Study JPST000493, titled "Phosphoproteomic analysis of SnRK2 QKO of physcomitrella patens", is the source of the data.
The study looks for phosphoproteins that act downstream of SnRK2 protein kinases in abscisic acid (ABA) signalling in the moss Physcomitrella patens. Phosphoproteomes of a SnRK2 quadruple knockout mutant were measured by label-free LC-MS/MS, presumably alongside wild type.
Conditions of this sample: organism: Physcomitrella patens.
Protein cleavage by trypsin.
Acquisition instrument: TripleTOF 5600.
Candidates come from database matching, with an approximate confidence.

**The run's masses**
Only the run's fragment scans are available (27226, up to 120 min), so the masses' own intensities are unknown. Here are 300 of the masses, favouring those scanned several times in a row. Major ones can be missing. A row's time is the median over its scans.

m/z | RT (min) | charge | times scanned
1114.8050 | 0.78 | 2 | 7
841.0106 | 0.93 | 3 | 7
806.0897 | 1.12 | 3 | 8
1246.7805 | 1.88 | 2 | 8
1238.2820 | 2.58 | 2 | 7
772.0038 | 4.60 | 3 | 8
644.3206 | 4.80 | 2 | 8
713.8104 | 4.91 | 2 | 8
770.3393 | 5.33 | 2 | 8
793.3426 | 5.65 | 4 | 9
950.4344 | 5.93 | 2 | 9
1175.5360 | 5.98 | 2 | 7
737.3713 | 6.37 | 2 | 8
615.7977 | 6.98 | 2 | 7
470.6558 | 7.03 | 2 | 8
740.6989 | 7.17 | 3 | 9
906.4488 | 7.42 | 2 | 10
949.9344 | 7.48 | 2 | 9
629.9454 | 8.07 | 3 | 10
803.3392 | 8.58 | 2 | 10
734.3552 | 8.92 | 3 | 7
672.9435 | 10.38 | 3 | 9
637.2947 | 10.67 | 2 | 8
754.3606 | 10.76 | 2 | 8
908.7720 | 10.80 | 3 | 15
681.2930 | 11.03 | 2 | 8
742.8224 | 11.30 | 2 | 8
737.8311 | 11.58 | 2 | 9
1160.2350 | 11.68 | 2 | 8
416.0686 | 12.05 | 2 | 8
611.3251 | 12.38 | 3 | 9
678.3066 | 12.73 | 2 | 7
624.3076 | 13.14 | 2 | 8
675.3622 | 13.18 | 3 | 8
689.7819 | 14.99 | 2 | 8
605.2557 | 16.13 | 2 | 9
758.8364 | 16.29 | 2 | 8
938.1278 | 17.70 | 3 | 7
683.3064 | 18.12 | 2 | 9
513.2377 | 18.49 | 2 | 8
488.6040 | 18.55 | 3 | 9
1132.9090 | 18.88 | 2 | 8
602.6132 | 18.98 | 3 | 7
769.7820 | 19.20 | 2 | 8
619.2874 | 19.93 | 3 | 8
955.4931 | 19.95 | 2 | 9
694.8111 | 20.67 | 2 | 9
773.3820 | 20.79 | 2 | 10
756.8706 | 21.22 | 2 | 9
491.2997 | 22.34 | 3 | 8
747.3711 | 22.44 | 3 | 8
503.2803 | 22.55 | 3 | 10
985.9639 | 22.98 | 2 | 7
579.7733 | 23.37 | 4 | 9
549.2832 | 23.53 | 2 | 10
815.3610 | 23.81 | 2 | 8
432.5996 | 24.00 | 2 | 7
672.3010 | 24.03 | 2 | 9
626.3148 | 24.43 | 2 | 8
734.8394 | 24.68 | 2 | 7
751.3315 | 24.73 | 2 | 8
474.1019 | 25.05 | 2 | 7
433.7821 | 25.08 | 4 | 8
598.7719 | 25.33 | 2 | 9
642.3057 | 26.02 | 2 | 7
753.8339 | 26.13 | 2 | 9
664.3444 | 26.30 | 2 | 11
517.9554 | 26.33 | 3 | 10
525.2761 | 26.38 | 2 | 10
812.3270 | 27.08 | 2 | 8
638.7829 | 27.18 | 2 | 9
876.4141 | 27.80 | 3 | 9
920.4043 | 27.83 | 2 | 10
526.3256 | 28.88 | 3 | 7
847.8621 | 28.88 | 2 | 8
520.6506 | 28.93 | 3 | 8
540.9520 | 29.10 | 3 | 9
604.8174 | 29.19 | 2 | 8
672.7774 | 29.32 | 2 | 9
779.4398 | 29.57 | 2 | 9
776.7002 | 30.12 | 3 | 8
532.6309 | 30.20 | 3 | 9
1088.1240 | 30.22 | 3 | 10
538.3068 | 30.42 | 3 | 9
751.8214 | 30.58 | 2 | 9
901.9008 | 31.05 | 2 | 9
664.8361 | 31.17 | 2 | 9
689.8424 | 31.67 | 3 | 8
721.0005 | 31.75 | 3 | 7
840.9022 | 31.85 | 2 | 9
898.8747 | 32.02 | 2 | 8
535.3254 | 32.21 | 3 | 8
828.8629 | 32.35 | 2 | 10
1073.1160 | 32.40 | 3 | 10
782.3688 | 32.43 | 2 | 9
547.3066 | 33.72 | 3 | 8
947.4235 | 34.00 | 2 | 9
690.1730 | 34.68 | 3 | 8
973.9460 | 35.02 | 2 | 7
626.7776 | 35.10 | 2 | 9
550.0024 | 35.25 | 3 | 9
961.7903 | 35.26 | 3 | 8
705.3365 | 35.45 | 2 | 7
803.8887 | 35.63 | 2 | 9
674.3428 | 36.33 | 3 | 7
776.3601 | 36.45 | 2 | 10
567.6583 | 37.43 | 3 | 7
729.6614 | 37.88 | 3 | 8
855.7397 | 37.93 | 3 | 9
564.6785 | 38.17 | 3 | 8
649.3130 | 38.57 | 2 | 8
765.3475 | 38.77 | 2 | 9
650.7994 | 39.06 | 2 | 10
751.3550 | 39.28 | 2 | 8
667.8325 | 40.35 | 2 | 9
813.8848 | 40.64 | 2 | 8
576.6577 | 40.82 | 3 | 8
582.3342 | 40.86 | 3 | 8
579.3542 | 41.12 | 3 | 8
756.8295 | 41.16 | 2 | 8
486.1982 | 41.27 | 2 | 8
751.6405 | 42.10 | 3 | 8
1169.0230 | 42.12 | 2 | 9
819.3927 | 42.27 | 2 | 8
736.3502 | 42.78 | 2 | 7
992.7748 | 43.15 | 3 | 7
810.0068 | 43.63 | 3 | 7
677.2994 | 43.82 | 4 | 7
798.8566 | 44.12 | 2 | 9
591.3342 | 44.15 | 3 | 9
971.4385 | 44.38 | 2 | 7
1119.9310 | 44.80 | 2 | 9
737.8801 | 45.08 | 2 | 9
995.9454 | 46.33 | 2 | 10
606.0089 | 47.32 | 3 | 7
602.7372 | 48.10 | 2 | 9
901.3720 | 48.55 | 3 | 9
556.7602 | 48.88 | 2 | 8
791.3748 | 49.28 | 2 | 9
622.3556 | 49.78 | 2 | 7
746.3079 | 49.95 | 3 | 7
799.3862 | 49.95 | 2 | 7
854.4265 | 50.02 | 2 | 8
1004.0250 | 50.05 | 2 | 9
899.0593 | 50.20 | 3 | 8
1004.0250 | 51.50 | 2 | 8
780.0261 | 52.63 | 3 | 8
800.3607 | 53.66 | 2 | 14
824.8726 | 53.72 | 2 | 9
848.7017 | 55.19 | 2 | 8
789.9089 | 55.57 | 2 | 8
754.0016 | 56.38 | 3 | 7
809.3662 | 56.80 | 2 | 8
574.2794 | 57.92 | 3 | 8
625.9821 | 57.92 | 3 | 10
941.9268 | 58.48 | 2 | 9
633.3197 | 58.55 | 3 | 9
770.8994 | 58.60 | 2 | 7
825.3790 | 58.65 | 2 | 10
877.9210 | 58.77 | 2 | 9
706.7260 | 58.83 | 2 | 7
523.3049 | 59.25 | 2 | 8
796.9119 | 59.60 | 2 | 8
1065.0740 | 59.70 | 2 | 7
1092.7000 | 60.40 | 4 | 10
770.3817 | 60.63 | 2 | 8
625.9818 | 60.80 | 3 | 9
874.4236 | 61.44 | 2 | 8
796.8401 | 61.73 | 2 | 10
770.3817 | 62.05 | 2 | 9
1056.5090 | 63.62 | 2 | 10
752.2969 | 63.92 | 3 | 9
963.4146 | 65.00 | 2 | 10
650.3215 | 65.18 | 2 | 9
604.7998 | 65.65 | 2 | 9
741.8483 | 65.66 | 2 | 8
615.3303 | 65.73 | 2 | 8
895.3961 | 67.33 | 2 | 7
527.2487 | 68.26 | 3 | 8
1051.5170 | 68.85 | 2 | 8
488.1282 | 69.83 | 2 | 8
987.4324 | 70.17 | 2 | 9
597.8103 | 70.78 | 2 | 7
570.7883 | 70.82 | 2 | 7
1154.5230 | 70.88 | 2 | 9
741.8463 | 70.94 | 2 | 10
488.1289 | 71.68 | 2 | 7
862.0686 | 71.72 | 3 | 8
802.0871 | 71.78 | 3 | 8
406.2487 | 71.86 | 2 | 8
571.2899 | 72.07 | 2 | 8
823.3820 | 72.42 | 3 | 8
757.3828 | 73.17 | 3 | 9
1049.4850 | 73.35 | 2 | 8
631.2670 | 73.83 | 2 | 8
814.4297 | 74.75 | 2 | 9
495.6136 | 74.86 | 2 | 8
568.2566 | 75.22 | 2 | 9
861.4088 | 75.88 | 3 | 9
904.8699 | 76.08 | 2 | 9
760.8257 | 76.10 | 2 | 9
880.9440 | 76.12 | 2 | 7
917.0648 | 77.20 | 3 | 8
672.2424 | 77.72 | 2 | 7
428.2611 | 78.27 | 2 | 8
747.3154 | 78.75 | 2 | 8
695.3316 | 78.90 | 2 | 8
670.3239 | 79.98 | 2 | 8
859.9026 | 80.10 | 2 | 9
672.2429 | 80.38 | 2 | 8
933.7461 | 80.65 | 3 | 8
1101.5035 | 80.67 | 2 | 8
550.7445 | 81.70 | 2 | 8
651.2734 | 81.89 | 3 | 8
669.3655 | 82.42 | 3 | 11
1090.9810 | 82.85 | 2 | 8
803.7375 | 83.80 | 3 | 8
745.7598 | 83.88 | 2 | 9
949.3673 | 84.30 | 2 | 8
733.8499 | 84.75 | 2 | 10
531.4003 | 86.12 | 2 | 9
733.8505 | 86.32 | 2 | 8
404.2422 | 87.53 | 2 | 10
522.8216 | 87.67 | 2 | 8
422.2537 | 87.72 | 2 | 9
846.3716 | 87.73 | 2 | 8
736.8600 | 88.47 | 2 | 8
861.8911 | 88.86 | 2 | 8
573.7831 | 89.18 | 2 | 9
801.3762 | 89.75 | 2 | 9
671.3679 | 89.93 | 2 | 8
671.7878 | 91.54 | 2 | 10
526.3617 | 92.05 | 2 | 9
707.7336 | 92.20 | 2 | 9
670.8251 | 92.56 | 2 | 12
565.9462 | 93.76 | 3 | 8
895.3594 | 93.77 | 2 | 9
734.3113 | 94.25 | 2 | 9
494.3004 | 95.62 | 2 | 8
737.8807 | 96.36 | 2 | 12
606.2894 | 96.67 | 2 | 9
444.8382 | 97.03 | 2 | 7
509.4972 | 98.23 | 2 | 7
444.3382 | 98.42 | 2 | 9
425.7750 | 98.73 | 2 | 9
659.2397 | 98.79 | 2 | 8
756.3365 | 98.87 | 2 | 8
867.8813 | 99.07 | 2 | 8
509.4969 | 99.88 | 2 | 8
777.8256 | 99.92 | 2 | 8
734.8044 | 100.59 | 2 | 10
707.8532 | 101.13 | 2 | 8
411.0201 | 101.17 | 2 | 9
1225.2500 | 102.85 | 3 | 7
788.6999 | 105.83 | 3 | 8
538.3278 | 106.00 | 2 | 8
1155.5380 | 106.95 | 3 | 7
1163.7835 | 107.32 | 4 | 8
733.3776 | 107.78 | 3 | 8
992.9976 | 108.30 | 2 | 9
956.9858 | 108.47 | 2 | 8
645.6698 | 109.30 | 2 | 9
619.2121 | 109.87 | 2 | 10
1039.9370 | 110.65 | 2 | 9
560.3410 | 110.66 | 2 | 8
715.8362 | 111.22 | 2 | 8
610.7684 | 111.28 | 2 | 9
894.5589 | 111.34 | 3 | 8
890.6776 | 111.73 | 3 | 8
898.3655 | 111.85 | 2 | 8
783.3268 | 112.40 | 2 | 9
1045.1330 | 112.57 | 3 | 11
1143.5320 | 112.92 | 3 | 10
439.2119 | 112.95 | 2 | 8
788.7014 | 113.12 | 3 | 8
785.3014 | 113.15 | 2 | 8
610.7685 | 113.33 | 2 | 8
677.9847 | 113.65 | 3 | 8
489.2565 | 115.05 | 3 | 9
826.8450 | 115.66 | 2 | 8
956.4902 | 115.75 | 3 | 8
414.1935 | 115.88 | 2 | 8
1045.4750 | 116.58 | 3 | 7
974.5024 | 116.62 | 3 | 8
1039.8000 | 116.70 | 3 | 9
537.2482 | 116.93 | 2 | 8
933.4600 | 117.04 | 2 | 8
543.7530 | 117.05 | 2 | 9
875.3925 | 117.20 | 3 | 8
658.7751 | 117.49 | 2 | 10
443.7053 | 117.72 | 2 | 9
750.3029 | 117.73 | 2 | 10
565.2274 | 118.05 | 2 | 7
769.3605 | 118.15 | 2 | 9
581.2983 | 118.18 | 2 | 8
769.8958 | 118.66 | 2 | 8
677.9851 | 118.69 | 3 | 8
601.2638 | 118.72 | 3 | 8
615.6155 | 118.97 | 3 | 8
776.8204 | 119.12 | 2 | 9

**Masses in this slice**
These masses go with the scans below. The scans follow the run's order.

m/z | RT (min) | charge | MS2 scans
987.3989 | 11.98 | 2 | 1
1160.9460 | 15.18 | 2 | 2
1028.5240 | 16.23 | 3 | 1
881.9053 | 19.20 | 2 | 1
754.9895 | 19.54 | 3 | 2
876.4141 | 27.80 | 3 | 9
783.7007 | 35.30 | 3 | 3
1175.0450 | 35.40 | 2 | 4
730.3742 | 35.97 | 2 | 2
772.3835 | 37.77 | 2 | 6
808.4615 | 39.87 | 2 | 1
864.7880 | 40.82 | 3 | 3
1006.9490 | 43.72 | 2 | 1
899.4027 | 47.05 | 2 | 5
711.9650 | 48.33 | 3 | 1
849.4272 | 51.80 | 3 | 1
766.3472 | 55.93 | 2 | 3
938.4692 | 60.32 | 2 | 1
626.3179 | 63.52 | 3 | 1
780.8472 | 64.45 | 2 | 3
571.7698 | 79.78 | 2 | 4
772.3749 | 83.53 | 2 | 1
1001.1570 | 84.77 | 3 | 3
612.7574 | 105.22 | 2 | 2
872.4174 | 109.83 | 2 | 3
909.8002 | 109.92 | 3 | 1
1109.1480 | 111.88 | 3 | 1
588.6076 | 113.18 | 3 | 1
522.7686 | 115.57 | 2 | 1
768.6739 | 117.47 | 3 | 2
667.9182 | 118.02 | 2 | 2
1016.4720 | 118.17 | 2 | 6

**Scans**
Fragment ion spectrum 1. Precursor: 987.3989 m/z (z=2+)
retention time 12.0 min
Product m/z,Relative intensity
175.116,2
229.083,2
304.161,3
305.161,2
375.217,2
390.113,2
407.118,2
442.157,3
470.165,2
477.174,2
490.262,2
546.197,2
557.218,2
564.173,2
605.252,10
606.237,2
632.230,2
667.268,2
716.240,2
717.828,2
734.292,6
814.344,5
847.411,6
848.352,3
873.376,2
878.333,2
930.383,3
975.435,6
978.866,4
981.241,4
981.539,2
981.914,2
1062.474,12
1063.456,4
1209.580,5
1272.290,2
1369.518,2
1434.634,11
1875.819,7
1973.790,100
Peptide: NNSGS[+79.9663]PQFSQIEGDEER (confidence 75%); alternatively NNS[+79.9663]GSPQFSQIEGDEER (confidence 25%)
Localization is not certain.
Annotation for the first candidate:
175.116	y1
304.161	y2
605.252	y5
734.292	y6
975.435	y8
1062.474	y9
1434.634	y12
717.828	y12++
930.383	y16++
1369.518	b12
667.268	b7-H3PO4
814.344	b8-H3PO4
978.866	prec-NH3++
1973.790	prec

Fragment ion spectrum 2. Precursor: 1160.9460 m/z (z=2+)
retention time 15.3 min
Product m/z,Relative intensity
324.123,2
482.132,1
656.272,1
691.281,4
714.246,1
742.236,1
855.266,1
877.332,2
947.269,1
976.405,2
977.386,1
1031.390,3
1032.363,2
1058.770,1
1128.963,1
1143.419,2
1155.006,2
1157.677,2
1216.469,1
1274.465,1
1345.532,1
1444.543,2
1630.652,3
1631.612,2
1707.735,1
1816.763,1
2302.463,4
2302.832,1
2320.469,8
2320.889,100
Peptide: GQM[+15.9949]GDSVGEVANESTTC[+305.0682]SDL (confidence 35%)
Annotation:
742.236	y4
1274.465	y9
1444.543	y11
1630.652	y13
691.281	b7
877.332	b9
976.405	b10
2320.889	prec

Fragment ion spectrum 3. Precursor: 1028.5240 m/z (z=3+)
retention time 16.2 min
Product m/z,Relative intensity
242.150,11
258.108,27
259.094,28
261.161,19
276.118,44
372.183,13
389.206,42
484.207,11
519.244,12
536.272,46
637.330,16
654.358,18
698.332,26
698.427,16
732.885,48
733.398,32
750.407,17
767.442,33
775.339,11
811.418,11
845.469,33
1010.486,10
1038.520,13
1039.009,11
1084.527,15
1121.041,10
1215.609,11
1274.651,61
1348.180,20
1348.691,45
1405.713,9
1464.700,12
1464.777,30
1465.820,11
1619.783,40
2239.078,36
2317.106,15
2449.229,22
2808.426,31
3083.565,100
Peptide: VGGINNVLPDKEDIPEQEQYPLVFLQE (confidence 90%)
Annotation:
276.118	y2
389.206	y3
536.272	y4
845.469	y7
1619.783	y13
2317.106	y19
1215.609	y20++
654.358	b7
767.442	b8
1464.777	b14
732.885	b14++
1038.520	b19++
2239.078	b20
2449.229	b22
1274.651	b23++
1348.180	b24++
2808.426	b25
258.108	y2-H2O
259.094	y2-NH3
372.183	y3-NH3
519.244	y4-NH3
637.330	b7-NH3
750.407	b8-NH3
3083.565	prec
242.150	int. LQ
261.161	int. FL
484.207	int. PEQE
698.332	int. PDKEDI
698.427	int. PLVFLQ
1348.691	b24++ isotope

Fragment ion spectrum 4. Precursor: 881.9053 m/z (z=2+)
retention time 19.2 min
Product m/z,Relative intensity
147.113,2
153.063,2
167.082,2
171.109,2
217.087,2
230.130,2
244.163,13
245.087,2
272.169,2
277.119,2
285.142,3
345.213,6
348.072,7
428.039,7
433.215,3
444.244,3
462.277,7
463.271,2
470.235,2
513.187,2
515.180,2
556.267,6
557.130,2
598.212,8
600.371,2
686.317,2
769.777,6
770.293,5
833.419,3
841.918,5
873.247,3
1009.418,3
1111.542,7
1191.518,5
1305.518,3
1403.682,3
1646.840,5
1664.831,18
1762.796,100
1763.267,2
Peptide: FERPSS[+79.9663]SEYAAITPK (confidence 30%); alternatively FERPSSS[+79.9663]EYAAITPK (confidence 25%); alternatively FERPS[+79.9663]SSEYAAITPK (confidence 20%); alternatively FERPSSSEY[+79.9663]AAITPK (confidence 15%)
Localization is not certain.
Annotation for the first candidate:
147.113	y1
244.163	y2
345.213	y3
600.371	y6
277.119	b2
433.215	b3
1305.518	b11
1762.796	prec

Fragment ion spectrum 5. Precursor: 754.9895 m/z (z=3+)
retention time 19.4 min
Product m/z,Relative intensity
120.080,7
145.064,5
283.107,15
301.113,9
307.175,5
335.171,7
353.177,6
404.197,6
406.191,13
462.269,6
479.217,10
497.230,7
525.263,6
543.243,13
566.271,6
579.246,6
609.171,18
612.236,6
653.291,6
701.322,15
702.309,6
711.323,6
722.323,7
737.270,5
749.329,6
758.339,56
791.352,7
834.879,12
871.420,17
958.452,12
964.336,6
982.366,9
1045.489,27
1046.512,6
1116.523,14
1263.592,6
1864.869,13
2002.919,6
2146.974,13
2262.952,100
Peptide: SGSS[+79.9663]PVSSGSSFASSLGSAHGSDK (confidence 75%); alternatively SGS[+79.9663]SPVSSGSSFASSLGSAHGSDK (confidence 15%); alternatively S[+79.9663]GSSPVSSGSSFASSLGSAHGSDK (confidence 5%)
Localization is not certain.
Annotation for the first candidate:
406.191	y4
543.243	y5
701.322	y7
758.339	y8
871.420	y9
958.452	y10
1045.489	y11
1116.523	y12
1263.592	y13
791.352	y17++
834.879	y18++
1864.869	y20
301.113	b4-H3PO4
497.230	b6-H3PO4
982.366	b11-H2O
722.323	prec-H3PO4+++
2262.952	prec
120.080	imm. F

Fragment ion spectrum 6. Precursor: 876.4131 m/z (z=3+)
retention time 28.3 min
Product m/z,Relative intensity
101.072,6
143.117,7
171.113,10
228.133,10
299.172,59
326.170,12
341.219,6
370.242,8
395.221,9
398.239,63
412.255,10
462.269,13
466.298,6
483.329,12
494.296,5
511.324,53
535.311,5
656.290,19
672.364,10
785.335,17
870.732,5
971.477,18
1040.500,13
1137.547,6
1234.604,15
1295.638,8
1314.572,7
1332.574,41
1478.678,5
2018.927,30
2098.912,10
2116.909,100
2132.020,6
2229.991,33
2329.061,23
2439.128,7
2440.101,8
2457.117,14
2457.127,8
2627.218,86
Peptide: AVQVLPVESQDEPPS[+79.9663]PSDHSTLSK (confidence 90%)
Annotation:
535.311	y5
672.364	y6
971.477	y9
1332.574	y12
2116.909	y19
2229.991	y20
2329.061	y21
2457.117	y22
171.113	b2
299.172	b3
398.239	b4
511.324	b5
1295.638	b12
1040.500	y10-H3PO4
1137.547	y11-H3PO4
1234.604	y12-H3PO4
1314.572	y12-H2O
1478.678	y14-H3PO4
2018.927	y19-H3PO4
2098.912	y19-H2O
2132.020	y20-H3PO4
2439.128	y22-H2O
2440.101	y22-NH3
494.296	b5-NH3
143.117	a2
483.329	a5
870.732	prec-NH3+++
2627.218	prec
228.133	int. VQ
326.170	int. PVE
341.219	int. QVL
656.290	int. PVESQD
101.072	imm. Q

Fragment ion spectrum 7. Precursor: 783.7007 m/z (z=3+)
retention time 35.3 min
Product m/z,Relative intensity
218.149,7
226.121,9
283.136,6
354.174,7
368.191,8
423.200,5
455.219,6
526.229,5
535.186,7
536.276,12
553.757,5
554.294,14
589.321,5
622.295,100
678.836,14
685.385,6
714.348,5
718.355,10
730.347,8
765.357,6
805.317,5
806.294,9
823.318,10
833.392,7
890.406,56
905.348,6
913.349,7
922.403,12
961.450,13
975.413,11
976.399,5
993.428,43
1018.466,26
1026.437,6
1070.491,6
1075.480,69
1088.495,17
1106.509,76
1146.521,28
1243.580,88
Peptide: GGSTGYDNAVALPAGGAGDEEELAK (confidence 99%)
Annotation:
218.149	y2
589.321	y5
718.355	y6
833.392	y7
890.406	y8
961.450	y9
1018.466	y10
1075.480	y11
1146.521	y12
1243.580	y13
622.295	y13++
678.836	y14++
714.348	y15++
823.318	b9
922.403	b10
993.428	b11
1106.509	b12
805.317	b9-H2O
806.294	b9-NH3
905.348	b10-NH3
975.413	b11-H2O
976.399	b11-NH3
1088.495	b12-H2O
354.174	int. PAGGA

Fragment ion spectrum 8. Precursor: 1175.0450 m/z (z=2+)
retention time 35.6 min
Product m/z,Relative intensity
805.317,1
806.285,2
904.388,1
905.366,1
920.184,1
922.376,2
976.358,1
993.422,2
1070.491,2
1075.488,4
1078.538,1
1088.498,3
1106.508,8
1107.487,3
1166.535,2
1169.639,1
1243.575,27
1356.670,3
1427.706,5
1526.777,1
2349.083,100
Same neutral mass as scan 7, at another charge and at about the same time. Shared peaks include that scan's b11, b12, y11 and y13.
Peptide: GGSTGYDNAVALPAGGAGDEEELAK (confidence 60%)
Annotation:
1075.488	y11
1243.575	y13
1356.670	y14
1427.706	y15
1526.777	y16
922.376	b10
993.422	b11
1106.508	b12
805.317	b9-H2O
806.285	b9-NH3
904.388	b10-H2O
905.366	b10-NH3
1088.498	b12-H2O
1166.535	prec-NH3++
2349.083	prec

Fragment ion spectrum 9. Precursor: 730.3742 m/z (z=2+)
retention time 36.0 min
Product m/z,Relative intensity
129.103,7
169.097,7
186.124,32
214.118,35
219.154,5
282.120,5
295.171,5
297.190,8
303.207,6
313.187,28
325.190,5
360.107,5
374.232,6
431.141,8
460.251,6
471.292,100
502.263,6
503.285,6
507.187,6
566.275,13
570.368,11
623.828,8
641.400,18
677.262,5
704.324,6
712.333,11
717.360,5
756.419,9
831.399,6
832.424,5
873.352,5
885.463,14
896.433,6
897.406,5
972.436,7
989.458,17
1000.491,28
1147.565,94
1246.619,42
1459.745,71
Peptide: NVVFDEDAVPAGVK (confidence 99%)
Annotation:
303.207	y3
471.292	y5
570.368	y6
641.400	y7
756.419	y8
885.463	y9
1000.491	y10
1147.565	y11
1246.619	y12
623.828	y12++
214.118	b2
313.187	b3
460.251	b4
704.324	b6
989.458	b9
129.103	y1-H2O
295.171	b3-H2O
873.352	b8-NH3
972.436	b9-NH3
186.124	a2
1459.745	prec
169.097	int. PA
431.141	int. DEDA

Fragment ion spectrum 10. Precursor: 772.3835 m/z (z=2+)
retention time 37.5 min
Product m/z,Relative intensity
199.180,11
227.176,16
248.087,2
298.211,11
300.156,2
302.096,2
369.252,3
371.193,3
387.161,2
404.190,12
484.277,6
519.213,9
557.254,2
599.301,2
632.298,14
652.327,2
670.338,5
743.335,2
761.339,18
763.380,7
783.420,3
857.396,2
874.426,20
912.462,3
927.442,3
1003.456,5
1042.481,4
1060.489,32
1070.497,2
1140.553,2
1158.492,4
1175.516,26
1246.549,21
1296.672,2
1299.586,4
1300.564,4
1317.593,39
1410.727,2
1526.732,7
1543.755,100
Peptide: LLAADGELELDRND (confidence 99%)
Annotation:
248.087	y2
404.190	y3
519.213	y4
632.298	y5
761.339	y6
874.426	y7
1003.456	y8
1060.489	y9
1175.516	y10
1246.549	y11
1317.593	y12
227.176	b2
298.211	b3
369.252	b4
484.277	b5
670.338	b7
783.420	b8
912.462	b9
1296.672	b12
1410.727	b13
387.161	y3-NH3
743.335	y6-H2O
857.396	y7-NH3
1042.481	y9-H2O
1158.492	y10-NH3
1299.586	y12-H2O
1300.564	y12-NH3
652.327	b7-H2O
199.180	a2
763.380	prec-H2O++
1543.755	prec
300.156	int. GEL
302.096	int. DGE
371.193	int. LAAD

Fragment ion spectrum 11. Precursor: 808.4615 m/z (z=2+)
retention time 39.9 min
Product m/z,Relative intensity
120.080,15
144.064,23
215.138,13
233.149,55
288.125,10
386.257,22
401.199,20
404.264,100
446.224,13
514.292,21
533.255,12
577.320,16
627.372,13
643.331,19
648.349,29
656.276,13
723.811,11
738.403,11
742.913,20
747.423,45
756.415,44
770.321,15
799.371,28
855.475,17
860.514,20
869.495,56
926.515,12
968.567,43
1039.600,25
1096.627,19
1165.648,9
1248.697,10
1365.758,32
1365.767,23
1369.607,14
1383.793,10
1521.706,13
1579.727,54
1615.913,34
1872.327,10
Peptide: ITGEILEIVAGSTVTI (confidence 99%)
Annotation:
233.149	y2
577.320	y6
648.349	y7
747.423	y8
860.514	y9
215.138	b2
401.199	b4
514.292	b5
627.372	b6
756.415	b7
869.495	b8
968.567	b9
1039.600	b10
1096.627	b11
1383.793	b14
738.403	b7-H2O
1165.648	b12-H2O
1365.758	b14-H2O
1615.913	prec

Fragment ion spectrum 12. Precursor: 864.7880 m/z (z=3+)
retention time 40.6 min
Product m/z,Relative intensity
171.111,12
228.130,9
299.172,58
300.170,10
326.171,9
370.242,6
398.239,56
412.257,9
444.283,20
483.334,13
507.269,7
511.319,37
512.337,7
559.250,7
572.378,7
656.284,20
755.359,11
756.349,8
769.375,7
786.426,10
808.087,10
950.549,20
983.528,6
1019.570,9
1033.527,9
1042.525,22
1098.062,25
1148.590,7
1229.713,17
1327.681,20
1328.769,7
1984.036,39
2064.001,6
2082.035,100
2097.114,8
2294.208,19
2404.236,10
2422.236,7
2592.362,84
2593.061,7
Peptide: AVQVLPVESQDVPLS[+79.9663]PSGHKPLSK (confidence 90%)
Annotation:
444.283	y4
572.378	y5
950.549	y9
1327.681	y12
2082.035	y19
1098.062	y20++
2294.208	y21
2422.236	y22
808.087	y22+++
171.111	b2
299.172	b3
398.239	b4
511.319	b5
1019.570	y10-H3PO4
1229.713	y12-H3PO4
1328.769	y13-H3PO4
786.426	y15-H3PO4++
1984.036	y19-H3PO4
2064.001	y19-H2O
2097.114	y20-H3PO4
2404.236	y22-H2O
1148.590	b11-H2O
2592.362	prec
326.171	int. PVE
507.269	int. PSGHK

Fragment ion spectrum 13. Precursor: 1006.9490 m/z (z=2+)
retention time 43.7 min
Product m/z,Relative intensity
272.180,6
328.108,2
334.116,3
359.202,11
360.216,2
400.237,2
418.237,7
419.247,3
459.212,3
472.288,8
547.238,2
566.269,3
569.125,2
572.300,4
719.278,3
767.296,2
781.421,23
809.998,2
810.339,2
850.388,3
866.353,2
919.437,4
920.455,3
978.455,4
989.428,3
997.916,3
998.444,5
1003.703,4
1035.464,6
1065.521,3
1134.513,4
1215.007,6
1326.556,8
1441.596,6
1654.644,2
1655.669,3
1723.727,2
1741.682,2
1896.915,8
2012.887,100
Peptide: LSEELDYQSS[+79.9663]PPDLSPR (confidence 85%); alternatively LSEELDYQS[+79.9663]SPPDLSPR (confidence 15%)
Localization is not certain.
Annotation for the first candidate:
359.202	y3
472.288	y4
781.421	y7
1035.464	y9
1326.556	y11
1441.596	y12
459.212	b4
572.300	b5
850.388	b7
978.455	b8
1065.521	y10-H3PO4
1134.513	b10-H3PO4
1723.727	b15-H2O
998.444	prec-NH3++
2012.887	prec

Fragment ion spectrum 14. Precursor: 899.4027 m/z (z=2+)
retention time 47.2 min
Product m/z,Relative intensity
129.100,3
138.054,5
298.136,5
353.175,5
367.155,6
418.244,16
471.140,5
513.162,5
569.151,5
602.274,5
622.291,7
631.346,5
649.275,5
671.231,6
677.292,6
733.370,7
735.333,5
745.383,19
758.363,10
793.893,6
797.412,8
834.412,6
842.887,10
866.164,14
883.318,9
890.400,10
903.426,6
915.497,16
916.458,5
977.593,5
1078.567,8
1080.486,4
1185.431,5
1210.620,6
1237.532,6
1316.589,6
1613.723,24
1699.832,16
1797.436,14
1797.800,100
Peptide: [+42.0106]-AAPAES[+79.9663]AYGLGGNEQLK (confidence 90%); alternatively [+42.0106]-AAPAESAY[+79.9663]GLGGNEQLK (confidence 5%)
Localization is not certain.
Annotation for the first candidate:
631.346	y5
745.383	y7
915.497	y9
1078.567	y10
1316.589	y12
1613.723	y15
842.887	y16++
353.175	b4
883.318	b8
758.363	y15-H3PO4++
793.893	y16-H3PO4++
622.291	b7-H3PO4
890.400	prec-H2O++
1797.800	prec

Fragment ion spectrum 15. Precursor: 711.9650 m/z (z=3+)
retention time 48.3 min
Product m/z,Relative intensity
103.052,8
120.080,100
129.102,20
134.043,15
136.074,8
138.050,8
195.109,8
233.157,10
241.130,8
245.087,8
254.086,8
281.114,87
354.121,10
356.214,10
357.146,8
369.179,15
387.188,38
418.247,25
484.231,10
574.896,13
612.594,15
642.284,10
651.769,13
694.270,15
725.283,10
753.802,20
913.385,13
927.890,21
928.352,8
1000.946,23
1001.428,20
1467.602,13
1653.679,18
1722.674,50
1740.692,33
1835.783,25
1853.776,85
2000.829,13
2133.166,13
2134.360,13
Peptide: KEEPKEESDDDM[+15.9949]GFSLFD (confidence 99%)
Annotation:
134.043	y1
281.114	y2
387.188	b3
484.231	b4
651.769	b11++
725.283	b12++
753.802	b13++
1653.679	b14
1740.692	b15
1853.776	b16
2000.829	b17
369.179	b3-H2O
1722.674	b15-H2O
1835.783	b16-H2O
120.080	imm. F

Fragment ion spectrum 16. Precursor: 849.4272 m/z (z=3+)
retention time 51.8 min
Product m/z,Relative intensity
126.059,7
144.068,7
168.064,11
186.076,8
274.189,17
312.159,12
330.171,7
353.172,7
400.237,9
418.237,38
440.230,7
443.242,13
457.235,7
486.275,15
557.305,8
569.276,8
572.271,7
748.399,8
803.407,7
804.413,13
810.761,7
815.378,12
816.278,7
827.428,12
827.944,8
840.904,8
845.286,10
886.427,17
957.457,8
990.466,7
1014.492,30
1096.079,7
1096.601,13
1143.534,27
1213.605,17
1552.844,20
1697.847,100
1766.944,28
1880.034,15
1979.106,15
Peptide: STS[+79.9663]PDVILTGPSRPPTTYPVQPR (confidence 45%); alternatively S[+79.9663]TSPDVILTGPSRPPTTYPVQPR (confidence 35%); alternatively ST[+79.9663]SPDVILTGPSRPPTTYPVQPR (confidence 10%)
Localization is not certain.
Annotation for the first candidate:
400.237	y3
748.399	y13++
1552.844	y14
827.428	y15++
1766.944	y16
1880.034	y17
1979.106	y18
1096.079	y20++

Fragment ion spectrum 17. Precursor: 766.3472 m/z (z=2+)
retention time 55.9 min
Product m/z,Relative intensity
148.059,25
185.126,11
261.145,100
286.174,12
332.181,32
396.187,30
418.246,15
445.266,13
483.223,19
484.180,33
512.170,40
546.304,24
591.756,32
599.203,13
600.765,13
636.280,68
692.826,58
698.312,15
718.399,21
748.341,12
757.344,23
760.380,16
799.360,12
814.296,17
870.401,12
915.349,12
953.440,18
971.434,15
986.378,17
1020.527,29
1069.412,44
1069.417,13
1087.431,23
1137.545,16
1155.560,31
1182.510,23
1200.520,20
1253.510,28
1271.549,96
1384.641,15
Peptide: S[+79.9663]SSGLSSQTATLALE (confidence 40%); alternatively SSS[+79.9663]GLSSQTATLALE (confidence 35%); alternatively SS[+79.9663]SGLSSQTATLALE (confidence 20%); alternatively SSSGLS[+79.9663]SQTATLALE (confidence 5%)
Localization is not certain.
Annotation for the first candidate:
148.059	y1
261.145	y2
332.181	y3
445.266	y4
546.304	y5
718.399	y7
1020.527	y10
512.170	b5
599.203	b6
814.296	b8
915.349	b9
986.378	b10
1087.431	b11
1200.520	b12
1271.549	b13
1384.641	b14
1069.417	b11-H2O
1182.510	b12-H2O
484.180	a5
757.344	prec-H2O++
286.174	int. ATL

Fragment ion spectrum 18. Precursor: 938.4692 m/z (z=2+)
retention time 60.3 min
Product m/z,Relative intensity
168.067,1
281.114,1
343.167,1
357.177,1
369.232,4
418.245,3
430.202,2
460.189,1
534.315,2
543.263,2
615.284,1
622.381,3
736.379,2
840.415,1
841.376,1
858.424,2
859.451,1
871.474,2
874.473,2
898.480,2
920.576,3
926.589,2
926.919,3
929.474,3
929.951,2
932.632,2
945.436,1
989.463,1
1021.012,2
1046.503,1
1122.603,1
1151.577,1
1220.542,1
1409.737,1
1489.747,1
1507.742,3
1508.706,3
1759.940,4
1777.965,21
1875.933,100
Peptide: SLNDIISSGLSS[+79.9663]PRPPR (confidence 55%); alternatively SLNDIISSGLS[+79.9663]SPRPPR (confidence 10%); alternatively SINDIISSGLS[+79.9663]SPRPPR (confidence 10%); alternatively SLNDIIS[+79.9663]SGLSSPRPPR (confidence 5%)
Annotation for the first candidate:
369.232	y3
622.381	y5
430.202	b4
1507.742	b14
858.424	y7-H2O
1489.747	b14-H2O
929.474	prec-H2O++

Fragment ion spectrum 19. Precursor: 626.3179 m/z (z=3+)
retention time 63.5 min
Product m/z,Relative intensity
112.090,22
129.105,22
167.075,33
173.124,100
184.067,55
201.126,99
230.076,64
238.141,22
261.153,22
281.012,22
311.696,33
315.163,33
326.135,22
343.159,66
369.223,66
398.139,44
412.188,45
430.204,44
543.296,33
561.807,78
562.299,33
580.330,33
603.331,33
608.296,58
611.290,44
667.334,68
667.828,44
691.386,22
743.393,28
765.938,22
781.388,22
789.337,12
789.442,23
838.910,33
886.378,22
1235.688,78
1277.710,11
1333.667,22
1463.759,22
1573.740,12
Peptide: SLNDIISSGLSS[+79.9663]PRPPR selected as M+1 (confidence 40%); alternatively SLNDIISS[+79.9663]GLSSPRPPR selected as M+1 (confidence 10%); alternatively SLNDIISSGLS[+79.9663]SPRPPR selected as M+1 (confidence 10%)
Localization is not certain.
Annotation for the first candidate:
369.223	y3
311.696	y5++
1333.667	y12
667.334	y12++
781.388	y14++
201.126	b2
315.163	b3
743.393	b7
561.807	y11-H3PO4++
1235.688	y12-H3PO4
412.188	b4-H2O
343.159	int. LND

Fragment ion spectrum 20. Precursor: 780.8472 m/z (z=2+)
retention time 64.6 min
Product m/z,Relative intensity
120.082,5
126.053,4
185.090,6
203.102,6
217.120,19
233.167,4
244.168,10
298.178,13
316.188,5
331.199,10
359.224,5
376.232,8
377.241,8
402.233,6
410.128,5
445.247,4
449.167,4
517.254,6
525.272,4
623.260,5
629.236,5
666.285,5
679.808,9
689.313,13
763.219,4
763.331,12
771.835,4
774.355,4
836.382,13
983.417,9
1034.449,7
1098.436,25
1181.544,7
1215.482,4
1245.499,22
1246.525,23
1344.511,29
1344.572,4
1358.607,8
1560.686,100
Peptide: TTLFDM[+15.9949]FGDDASPK (confidence 99%)
Annotation:
244.168	y2
331.199	y3
402.233	y4
517.254	y5
689.313	y7
836.382	y8
983.417	y9
1098.436	y10
1245.499	y11
623.260	y11++
1358.607	y12
679.808	y12++
203.102	b2
316.188	b3
1034.449	y10-CH4SO
185.090	b2-H2O
298.178	b3-H2O
445.247	b4-H2O
771.835	prec-H2O++
1560.686	prec
120.082	imm. F

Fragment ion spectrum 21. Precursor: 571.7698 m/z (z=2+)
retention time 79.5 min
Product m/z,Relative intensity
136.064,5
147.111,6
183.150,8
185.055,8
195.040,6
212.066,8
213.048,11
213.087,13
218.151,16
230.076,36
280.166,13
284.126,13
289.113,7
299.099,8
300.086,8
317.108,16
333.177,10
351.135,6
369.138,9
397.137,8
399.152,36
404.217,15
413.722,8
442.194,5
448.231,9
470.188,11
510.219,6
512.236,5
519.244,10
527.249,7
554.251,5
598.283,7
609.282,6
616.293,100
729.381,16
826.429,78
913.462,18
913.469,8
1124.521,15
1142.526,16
Peptide: DNSPLPDADAK (confidence 99%)
Annotation:
147.111	y1
218.151	y2
333.177	y3
404.217	y4
519.244	y5
616.293	y6
729.381	y7
826.429	y8
413.722	y8++
913.462	y9
230.076	b2
317.108	b3
527.249	b5
598.283	y6-H2O
448.231	y9-H2O++
212.066	b2-H2O
213.048	b2-NH3
299.099	b3-H2O
300.086	b3-NH3
397.137	b4-NH3
510.219	b5-NH3
289.113	a3
1142.526	prec
213.087	int. PD
284.126	int. PDA
399.152	int. PDAD
470.188	int. PDADA

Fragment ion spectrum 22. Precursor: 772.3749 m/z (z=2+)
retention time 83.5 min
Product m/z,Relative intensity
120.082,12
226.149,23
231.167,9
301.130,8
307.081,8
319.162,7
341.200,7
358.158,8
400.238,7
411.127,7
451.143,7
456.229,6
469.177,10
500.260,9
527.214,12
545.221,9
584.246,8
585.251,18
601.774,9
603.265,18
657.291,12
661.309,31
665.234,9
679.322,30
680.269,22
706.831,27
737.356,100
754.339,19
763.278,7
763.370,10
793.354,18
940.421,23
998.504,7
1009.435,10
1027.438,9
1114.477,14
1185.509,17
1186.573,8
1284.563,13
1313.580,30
Peptide: KPS[+79.9663]TGELFSSAQVL (confidence 65%); alternatively KPST[+79.9663]GELFSSAQVL (confidence 35%)
Localization is not certain.
Annotation for the first candidate:
231.167	y2
680.269	b6
793.354	b7
940.421	b8
1027.438	b9
1114.477	b10
1185.509	b11
1313.580	b12
657.291	b12++
706.831	b13++
1009.435	b9-H2O
763.370	prec-H2O++
120.082	imm. F

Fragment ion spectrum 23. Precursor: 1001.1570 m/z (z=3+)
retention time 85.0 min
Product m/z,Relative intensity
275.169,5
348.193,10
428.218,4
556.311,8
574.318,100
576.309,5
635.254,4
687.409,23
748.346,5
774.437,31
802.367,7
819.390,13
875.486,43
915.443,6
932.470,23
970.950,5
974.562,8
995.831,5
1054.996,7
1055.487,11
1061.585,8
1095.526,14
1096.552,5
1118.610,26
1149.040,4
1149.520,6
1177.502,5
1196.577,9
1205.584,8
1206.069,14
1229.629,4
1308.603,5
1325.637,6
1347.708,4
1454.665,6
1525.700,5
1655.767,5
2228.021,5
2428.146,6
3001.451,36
Peptide: AIYIDNEIYTEEAETQGSVTSLPTTQK (confidence 99%)
Annotation:
275.169	y2
574.318	y5
687.409	y6
774.437	y7
875.486	y8
974.562	y9
1061.585	y10
1118.610	y11
1347.708	y13
348.193	b3
576.309	b5
819.390	b7
932.470	b8
1095.526	b9
1196.577	b10
1325.637	b11
1454.665	b12
1525.700	b13
2228.021	b20
2428.146	b22
556.311	y5-H2O
1229.629	y12-NH3
802.367	b7-NH3
915.443	b8-NH3
1308.603	b11-NH3
3001.451	prec
428.218	int. PTTQ

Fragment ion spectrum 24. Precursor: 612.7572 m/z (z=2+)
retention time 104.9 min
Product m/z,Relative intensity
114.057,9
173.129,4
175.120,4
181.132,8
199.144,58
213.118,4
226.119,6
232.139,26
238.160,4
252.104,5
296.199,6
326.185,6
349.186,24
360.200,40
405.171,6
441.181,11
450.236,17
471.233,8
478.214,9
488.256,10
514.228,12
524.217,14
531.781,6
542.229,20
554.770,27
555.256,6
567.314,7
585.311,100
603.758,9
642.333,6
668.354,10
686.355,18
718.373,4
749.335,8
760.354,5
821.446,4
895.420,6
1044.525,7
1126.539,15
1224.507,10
Peptide: [-17.0265]-QLS[+79.9663]M[+15.9949]TPQGAGR (confidence 95%)
Annotation:
175.120	y1
232.139	y2
360.200	y4
488.256	y5
585.311	y6
686.355	y7
471.233	y5-NH3
668.354	y7-H2O
441.181	b4-H3PO4
542.229	b5-H3PO4
603.758	prec-H2O++
1224.507	prec
226.119	int. PQ

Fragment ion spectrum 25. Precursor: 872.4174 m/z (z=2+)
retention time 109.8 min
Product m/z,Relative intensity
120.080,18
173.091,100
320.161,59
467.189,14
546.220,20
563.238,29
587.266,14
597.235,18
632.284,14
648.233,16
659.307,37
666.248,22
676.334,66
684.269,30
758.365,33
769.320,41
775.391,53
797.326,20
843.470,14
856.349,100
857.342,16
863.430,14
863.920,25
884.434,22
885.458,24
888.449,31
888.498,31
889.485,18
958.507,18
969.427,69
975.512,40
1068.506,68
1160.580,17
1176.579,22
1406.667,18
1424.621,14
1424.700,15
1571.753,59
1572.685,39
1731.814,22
Peptide: DLYGNIVLSGGSTM[+15.9949]FPG (confidence 99%)
Annotation:
173.091	y2
320.161	y3
467.189	y4
769.320	y8
856.349	y9
969.427	y10
1068.506	y11
563.238	b5
676.334	b6
775.391	b7
888.498	b8
975.512	b9
1176.579	b12
1424.700	b14
1571.753	b15
546.220	b5-NH3
659.307	b6-NH3
758.365	b7-NH3
958.507	b9-NH3
1406.667	b14-H2O
863.920	prec-NH3++
120.080	imm. F

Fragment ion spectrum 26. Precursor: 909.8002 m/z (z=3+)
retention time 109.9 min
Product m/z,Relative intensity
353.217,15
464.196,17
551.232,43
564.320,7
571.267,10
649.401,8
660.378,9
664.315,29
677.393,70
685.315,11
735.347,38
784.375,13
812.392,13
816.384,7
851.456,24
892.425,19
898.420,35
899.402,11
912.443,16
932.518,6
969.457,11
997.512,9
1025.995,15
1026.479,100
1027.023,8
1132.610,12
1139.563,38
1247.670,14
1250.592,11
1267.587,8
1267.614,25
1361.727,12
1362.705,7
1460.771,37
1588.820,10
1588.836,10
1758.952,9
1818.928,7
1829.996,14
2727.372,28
Peptide: [-17.0265]-QKLPNLPGTSIDNVQLGAYAISDDSK (confidence 99%)
Annotation:
464.196	y4
551.232	y5
664.315	y6
735.347	y7
898.420	y8
969.457	y9
1026.479	y10
1139.563	y11
1267.614	y12
1025.995	y20++
353.217	b3
564.320	b5
677.393	b6
932.518	b9
1247.670	b12
1361.727	b13
1460.771	b14
1588.836	b15
851.456	b16++
1758.952	b17
1829.996	b18
1132.610	b22++
1250.592	y12-NH3
660.378	b6-NH3
649.401	a6

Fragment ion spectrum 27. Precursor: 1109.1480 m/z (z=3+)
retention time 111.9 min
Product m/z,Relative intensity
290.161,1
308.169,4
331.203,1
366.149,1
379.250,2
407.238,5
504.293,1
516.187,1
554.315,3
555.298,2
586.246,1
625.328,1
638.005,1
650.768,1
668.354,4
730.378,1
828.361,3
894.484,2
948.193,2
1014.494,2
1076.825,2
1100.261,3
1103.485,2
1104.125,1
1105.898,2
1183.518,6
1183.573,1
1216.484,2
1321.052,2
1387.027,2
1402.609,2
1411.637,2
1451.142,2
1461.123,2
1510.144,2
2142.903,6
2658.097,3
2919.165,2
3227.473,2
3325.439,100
Peptide: AVHVFNPESSDPSSSNQQNEDEVSSRS[+79.9663]PSK (confidence 55%); alternatively AVHVFNPESSDPSSSNQQNEDEVSS[+79.9663]RSPSK (confidence 15%); alternatively AVHVFNPESSDPSSSNQQNEDEVS[+79.9663]SRSPSK (confidence 15%); alternatively AVHVFNPESSDPSSSNQQNEDEVSSRSPS[+79.9663]K (confidence 5%)
Localization is not certain.
Annotation for the first candidate:
331.203	y3
828.361	y7
586.246	y10++
650.768	y11++
2142.903	y19
1216.484	y22++
2658.097	y24
2919.165	y26
308.169	b3
407.238	b4
554.315	b5
668.354	b6
1183.518	b11
730.378	y7-H3PO4
1321.052	y24-NH3++
290.161	b3-H2O
1103.485	prec-NH3+++

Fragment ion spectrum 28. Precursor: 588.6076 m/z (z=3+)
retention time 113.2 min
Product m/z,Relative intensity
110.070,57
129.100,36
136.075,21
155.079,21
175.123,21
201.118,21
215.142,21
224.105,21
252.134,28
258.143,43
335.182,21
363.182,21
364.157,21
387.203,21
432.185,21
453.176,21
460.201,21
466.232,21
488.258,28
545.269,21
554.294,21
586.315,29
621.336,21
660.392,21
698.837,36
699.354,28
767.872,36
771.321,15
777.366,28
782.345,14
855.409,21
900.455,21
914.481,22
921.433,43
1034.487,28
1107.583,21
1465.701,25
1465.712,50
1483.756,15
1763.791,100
Peptide: LSS[+79.9663]PGAHLQIQM[+15.9949]EEK (confidence 60%)
Annotation:
921.433	y7
698.837	y12++
466.232	y12+++
782.345	y13++
258.143	y2-H2O
1107.583	y9-CH4SO
1465.712	y13-H3PO4
110.070	imm. H

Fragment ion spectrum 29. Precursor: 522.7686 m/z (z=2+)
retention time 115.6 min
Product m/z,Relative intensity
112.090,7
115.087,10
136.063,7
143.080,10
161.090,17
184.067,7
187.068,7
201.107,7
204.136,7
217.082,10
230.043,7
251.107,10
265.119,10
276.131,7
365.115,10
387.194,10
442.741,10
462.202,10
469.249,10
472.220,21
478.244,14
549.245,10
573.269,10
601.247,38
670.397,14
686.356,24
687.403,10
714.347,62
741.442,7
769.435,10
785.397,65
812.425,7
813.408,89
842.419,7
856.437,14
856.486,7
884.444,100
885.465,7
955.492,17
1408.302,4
Peptide: DAEREIVAAA (confidence 99%)
Annotation:
161.090	y2
187.068	b2
472.220	b4
601.247	b5
714.347	b6
813.408	b7
884.444	b8
955.492	b9
478.244	b9++
143.080	y2-H2O
469.249	b9-H2O++

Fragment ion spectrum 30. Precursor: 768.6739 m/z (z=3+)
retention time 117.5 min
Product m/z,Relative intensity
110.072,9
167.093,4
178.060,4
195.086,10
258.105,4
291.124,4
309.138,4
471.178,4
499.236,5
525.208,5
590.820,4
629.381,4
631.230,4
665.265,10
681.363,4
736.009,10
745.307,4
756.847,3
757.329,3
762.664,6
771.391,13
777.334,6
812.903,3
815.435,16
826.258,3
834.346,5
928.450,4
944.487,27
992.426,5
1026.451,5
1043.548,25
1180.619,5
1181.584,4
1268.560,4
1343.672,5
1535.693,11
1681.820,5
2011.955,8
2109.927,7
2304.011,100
Peptide: GHNDTGT[+79.9663]PTYHVEGEVIQNR (confidence 99%)
Annotation:
629.381	y5
815.435	y7
944.487	y8
1043.548	y9
1180.619	y10
1343.672	y11
771.391	y13++
2109.927	y18
195.086	b2
525.208	b5
631.230	b11++
812.903	y14-H3PO4++
1681.820	y15-H3PO4
2011.955	y18-H3PO4
291.124	b3-H2O
665.265	b7-H3PO4
167.093	a2
736.009	prec-H3PO4+++
762.664	prec-H2O+++
2304.011	prec
110.072	imm. H

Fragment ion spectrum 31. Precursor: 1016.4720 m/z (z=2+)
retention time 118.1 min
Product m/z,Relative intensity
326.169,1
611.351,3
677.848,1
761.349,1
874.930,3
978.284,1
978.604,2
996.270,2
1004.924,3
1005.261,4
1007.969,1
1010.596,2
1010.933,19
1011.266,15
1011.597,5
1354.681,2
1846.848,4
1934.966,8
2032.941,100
Peptide: SVPLDSPPRPSS[+79.9663]ADVNGEK (confidence 20%); alternatively SVPLDSPPRPS[+79.9663]SADVNGEK (confidence 15%); alternatively SVPLDS[+79.9663]PPRPSSADVNGEK (confidence 15%); alternatively S[+79.9663]VPLDSPPRPSSADVNGEK (confidence 10%)
Localization is not certain.
Annotation for the first candidate:
1007.969	prec-NH3++

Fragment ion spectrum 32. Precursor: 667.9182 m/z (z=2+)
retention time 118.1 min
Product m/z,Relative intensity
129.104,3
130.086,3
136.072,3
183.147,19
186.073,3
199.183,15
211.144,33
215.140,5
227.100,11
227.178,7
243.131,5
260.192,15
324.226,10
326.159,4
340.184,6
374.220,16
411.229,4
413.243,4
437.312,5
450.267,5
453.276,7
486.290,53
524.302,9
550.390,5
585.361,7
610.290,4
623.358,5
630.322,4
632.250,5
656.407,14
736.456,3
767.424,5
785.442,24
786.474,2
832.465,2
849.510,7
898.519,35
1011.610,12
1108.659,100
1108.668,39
Peptide: LIPLIEAVPELK (confidence 70%); alternatively LIPIIEAVPELK (confidence 25%)
I/L variants: identical fragment masses.
Annotation for the first candidate:
260.192	y2
486.290	y4
585.361	y5
656.407	y6
785.442	y7
898.519	y8
1011.610	y9
1108.659	y10
227.178	b2
324.226	b3
437.312	b4
550.390	b5
130.086	y1-NH3
767.424	y7-H2O
199.183	a2
183.147	int. IP-CO
211.144	int. IP
215.140	int. IE-CO
243.131	int. IE
340.184	int. PEL

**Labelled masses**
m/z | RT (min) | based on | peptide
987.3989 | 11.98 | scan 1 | NNSGS[+79.9663]PQFSQIEGDEER (site uncertain)
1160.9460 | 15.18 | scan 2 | GQM[+15.9949]GDSVGEVANESTTC[+305.0682]SDL (only a guess)
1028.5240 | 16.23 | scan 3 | VGGINNVLPDKEDIPEQEQYPLVFLQE
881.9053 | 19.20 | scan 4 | FERPSS[+79.9663]SEYAAITPK (site uncertain)
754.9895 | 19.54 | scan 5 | SGSS[+79.9663]PVSSGSSFASSLGSAHGSDK (site uncertain)
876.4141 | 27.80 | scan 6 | AVQVLPVESQDEPPS[+79.9663]PSDHSTLSK
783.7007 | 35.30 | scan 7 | GGSTGYDNAVALPAGGAGDEEELAK
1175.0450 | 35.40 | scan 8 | GGSTGYDNAVALPAGGAGDEEELAK (uncertain)
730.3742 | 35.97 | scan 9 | NVVFDEDAVPAGVK
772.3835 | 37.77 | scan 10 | LLAADGELELDRND
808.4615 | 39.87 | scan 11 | ITGEILEIVAGSTVTI
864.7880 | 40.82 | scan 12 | AVQVLPVESQDVPLS[+79.9663]PSGHKPLSK
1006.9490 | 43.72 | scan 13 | LSEELDYQSS[+79.9663]PPDLSPR (site uncertain)
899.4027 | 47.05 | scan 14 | [+42.0106]-AAPAES[+79.9663]AYGLGGNEQLK (site uncertain)
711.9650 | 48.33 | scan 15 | KEEPKEESDDDM[+15.9949]GFSLFD
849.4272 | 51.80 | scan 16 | STS[+79.9663]PDVILTGPSRPPTTYPVQPR (site uncertain)
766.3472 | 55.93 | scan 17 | S[+79.9663]SSGLSSQTATLALE (site uncertain)
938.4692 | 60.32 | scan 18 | SLNDIISSGLSS[+79.9663]PRPPR (site uncertain)
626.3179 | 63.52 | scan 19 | SLNDIISSGLSS[+79.9663]PRPPR selected as M+1 (only a guess)
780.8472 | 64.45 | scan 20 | TTLFDM[+15.9949]FGDDASPK
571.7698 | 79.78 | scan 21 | DNSPLPDADAK
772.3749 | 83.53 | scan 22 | KPS[+79.9663]TGELFSSAQVL (site uncertain)
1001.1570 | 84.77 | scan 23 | AIYIDNEIYTEEAETQGSVTSLPTTQK
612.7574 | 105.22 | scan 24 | [-17.0265]-QLS[+79.9663]M[+15.9949]TPQGAGR
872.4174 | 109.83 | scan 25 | DLYGNIVLSGGSTM[+15.9949]FPG
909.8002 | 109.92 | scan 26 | [-17.0265]-QKLPNLPGTSIDNVQLGAYAISDDSK
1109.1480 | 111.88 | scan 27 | AVHVFNPESSDPSSSNQQNEDEVSSRS[+79.9663]PSK (site uncertain)
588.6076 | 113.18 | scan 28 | LSS[+79.9663]PGAHLQIQM[+15.9949]EEK (uncertain)
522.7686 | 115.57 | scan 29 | DAEREIVAAA
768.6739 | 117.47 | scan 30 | GHNDTGT[+79.9663]PTYHVEGEVIQNR
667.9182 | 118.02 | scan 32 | LIPLIEAVPELK (I or L uncertain)
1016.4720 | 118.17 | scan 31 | SVPLDSPPRPSS[+79.9663]ADVNGEK (only a guess)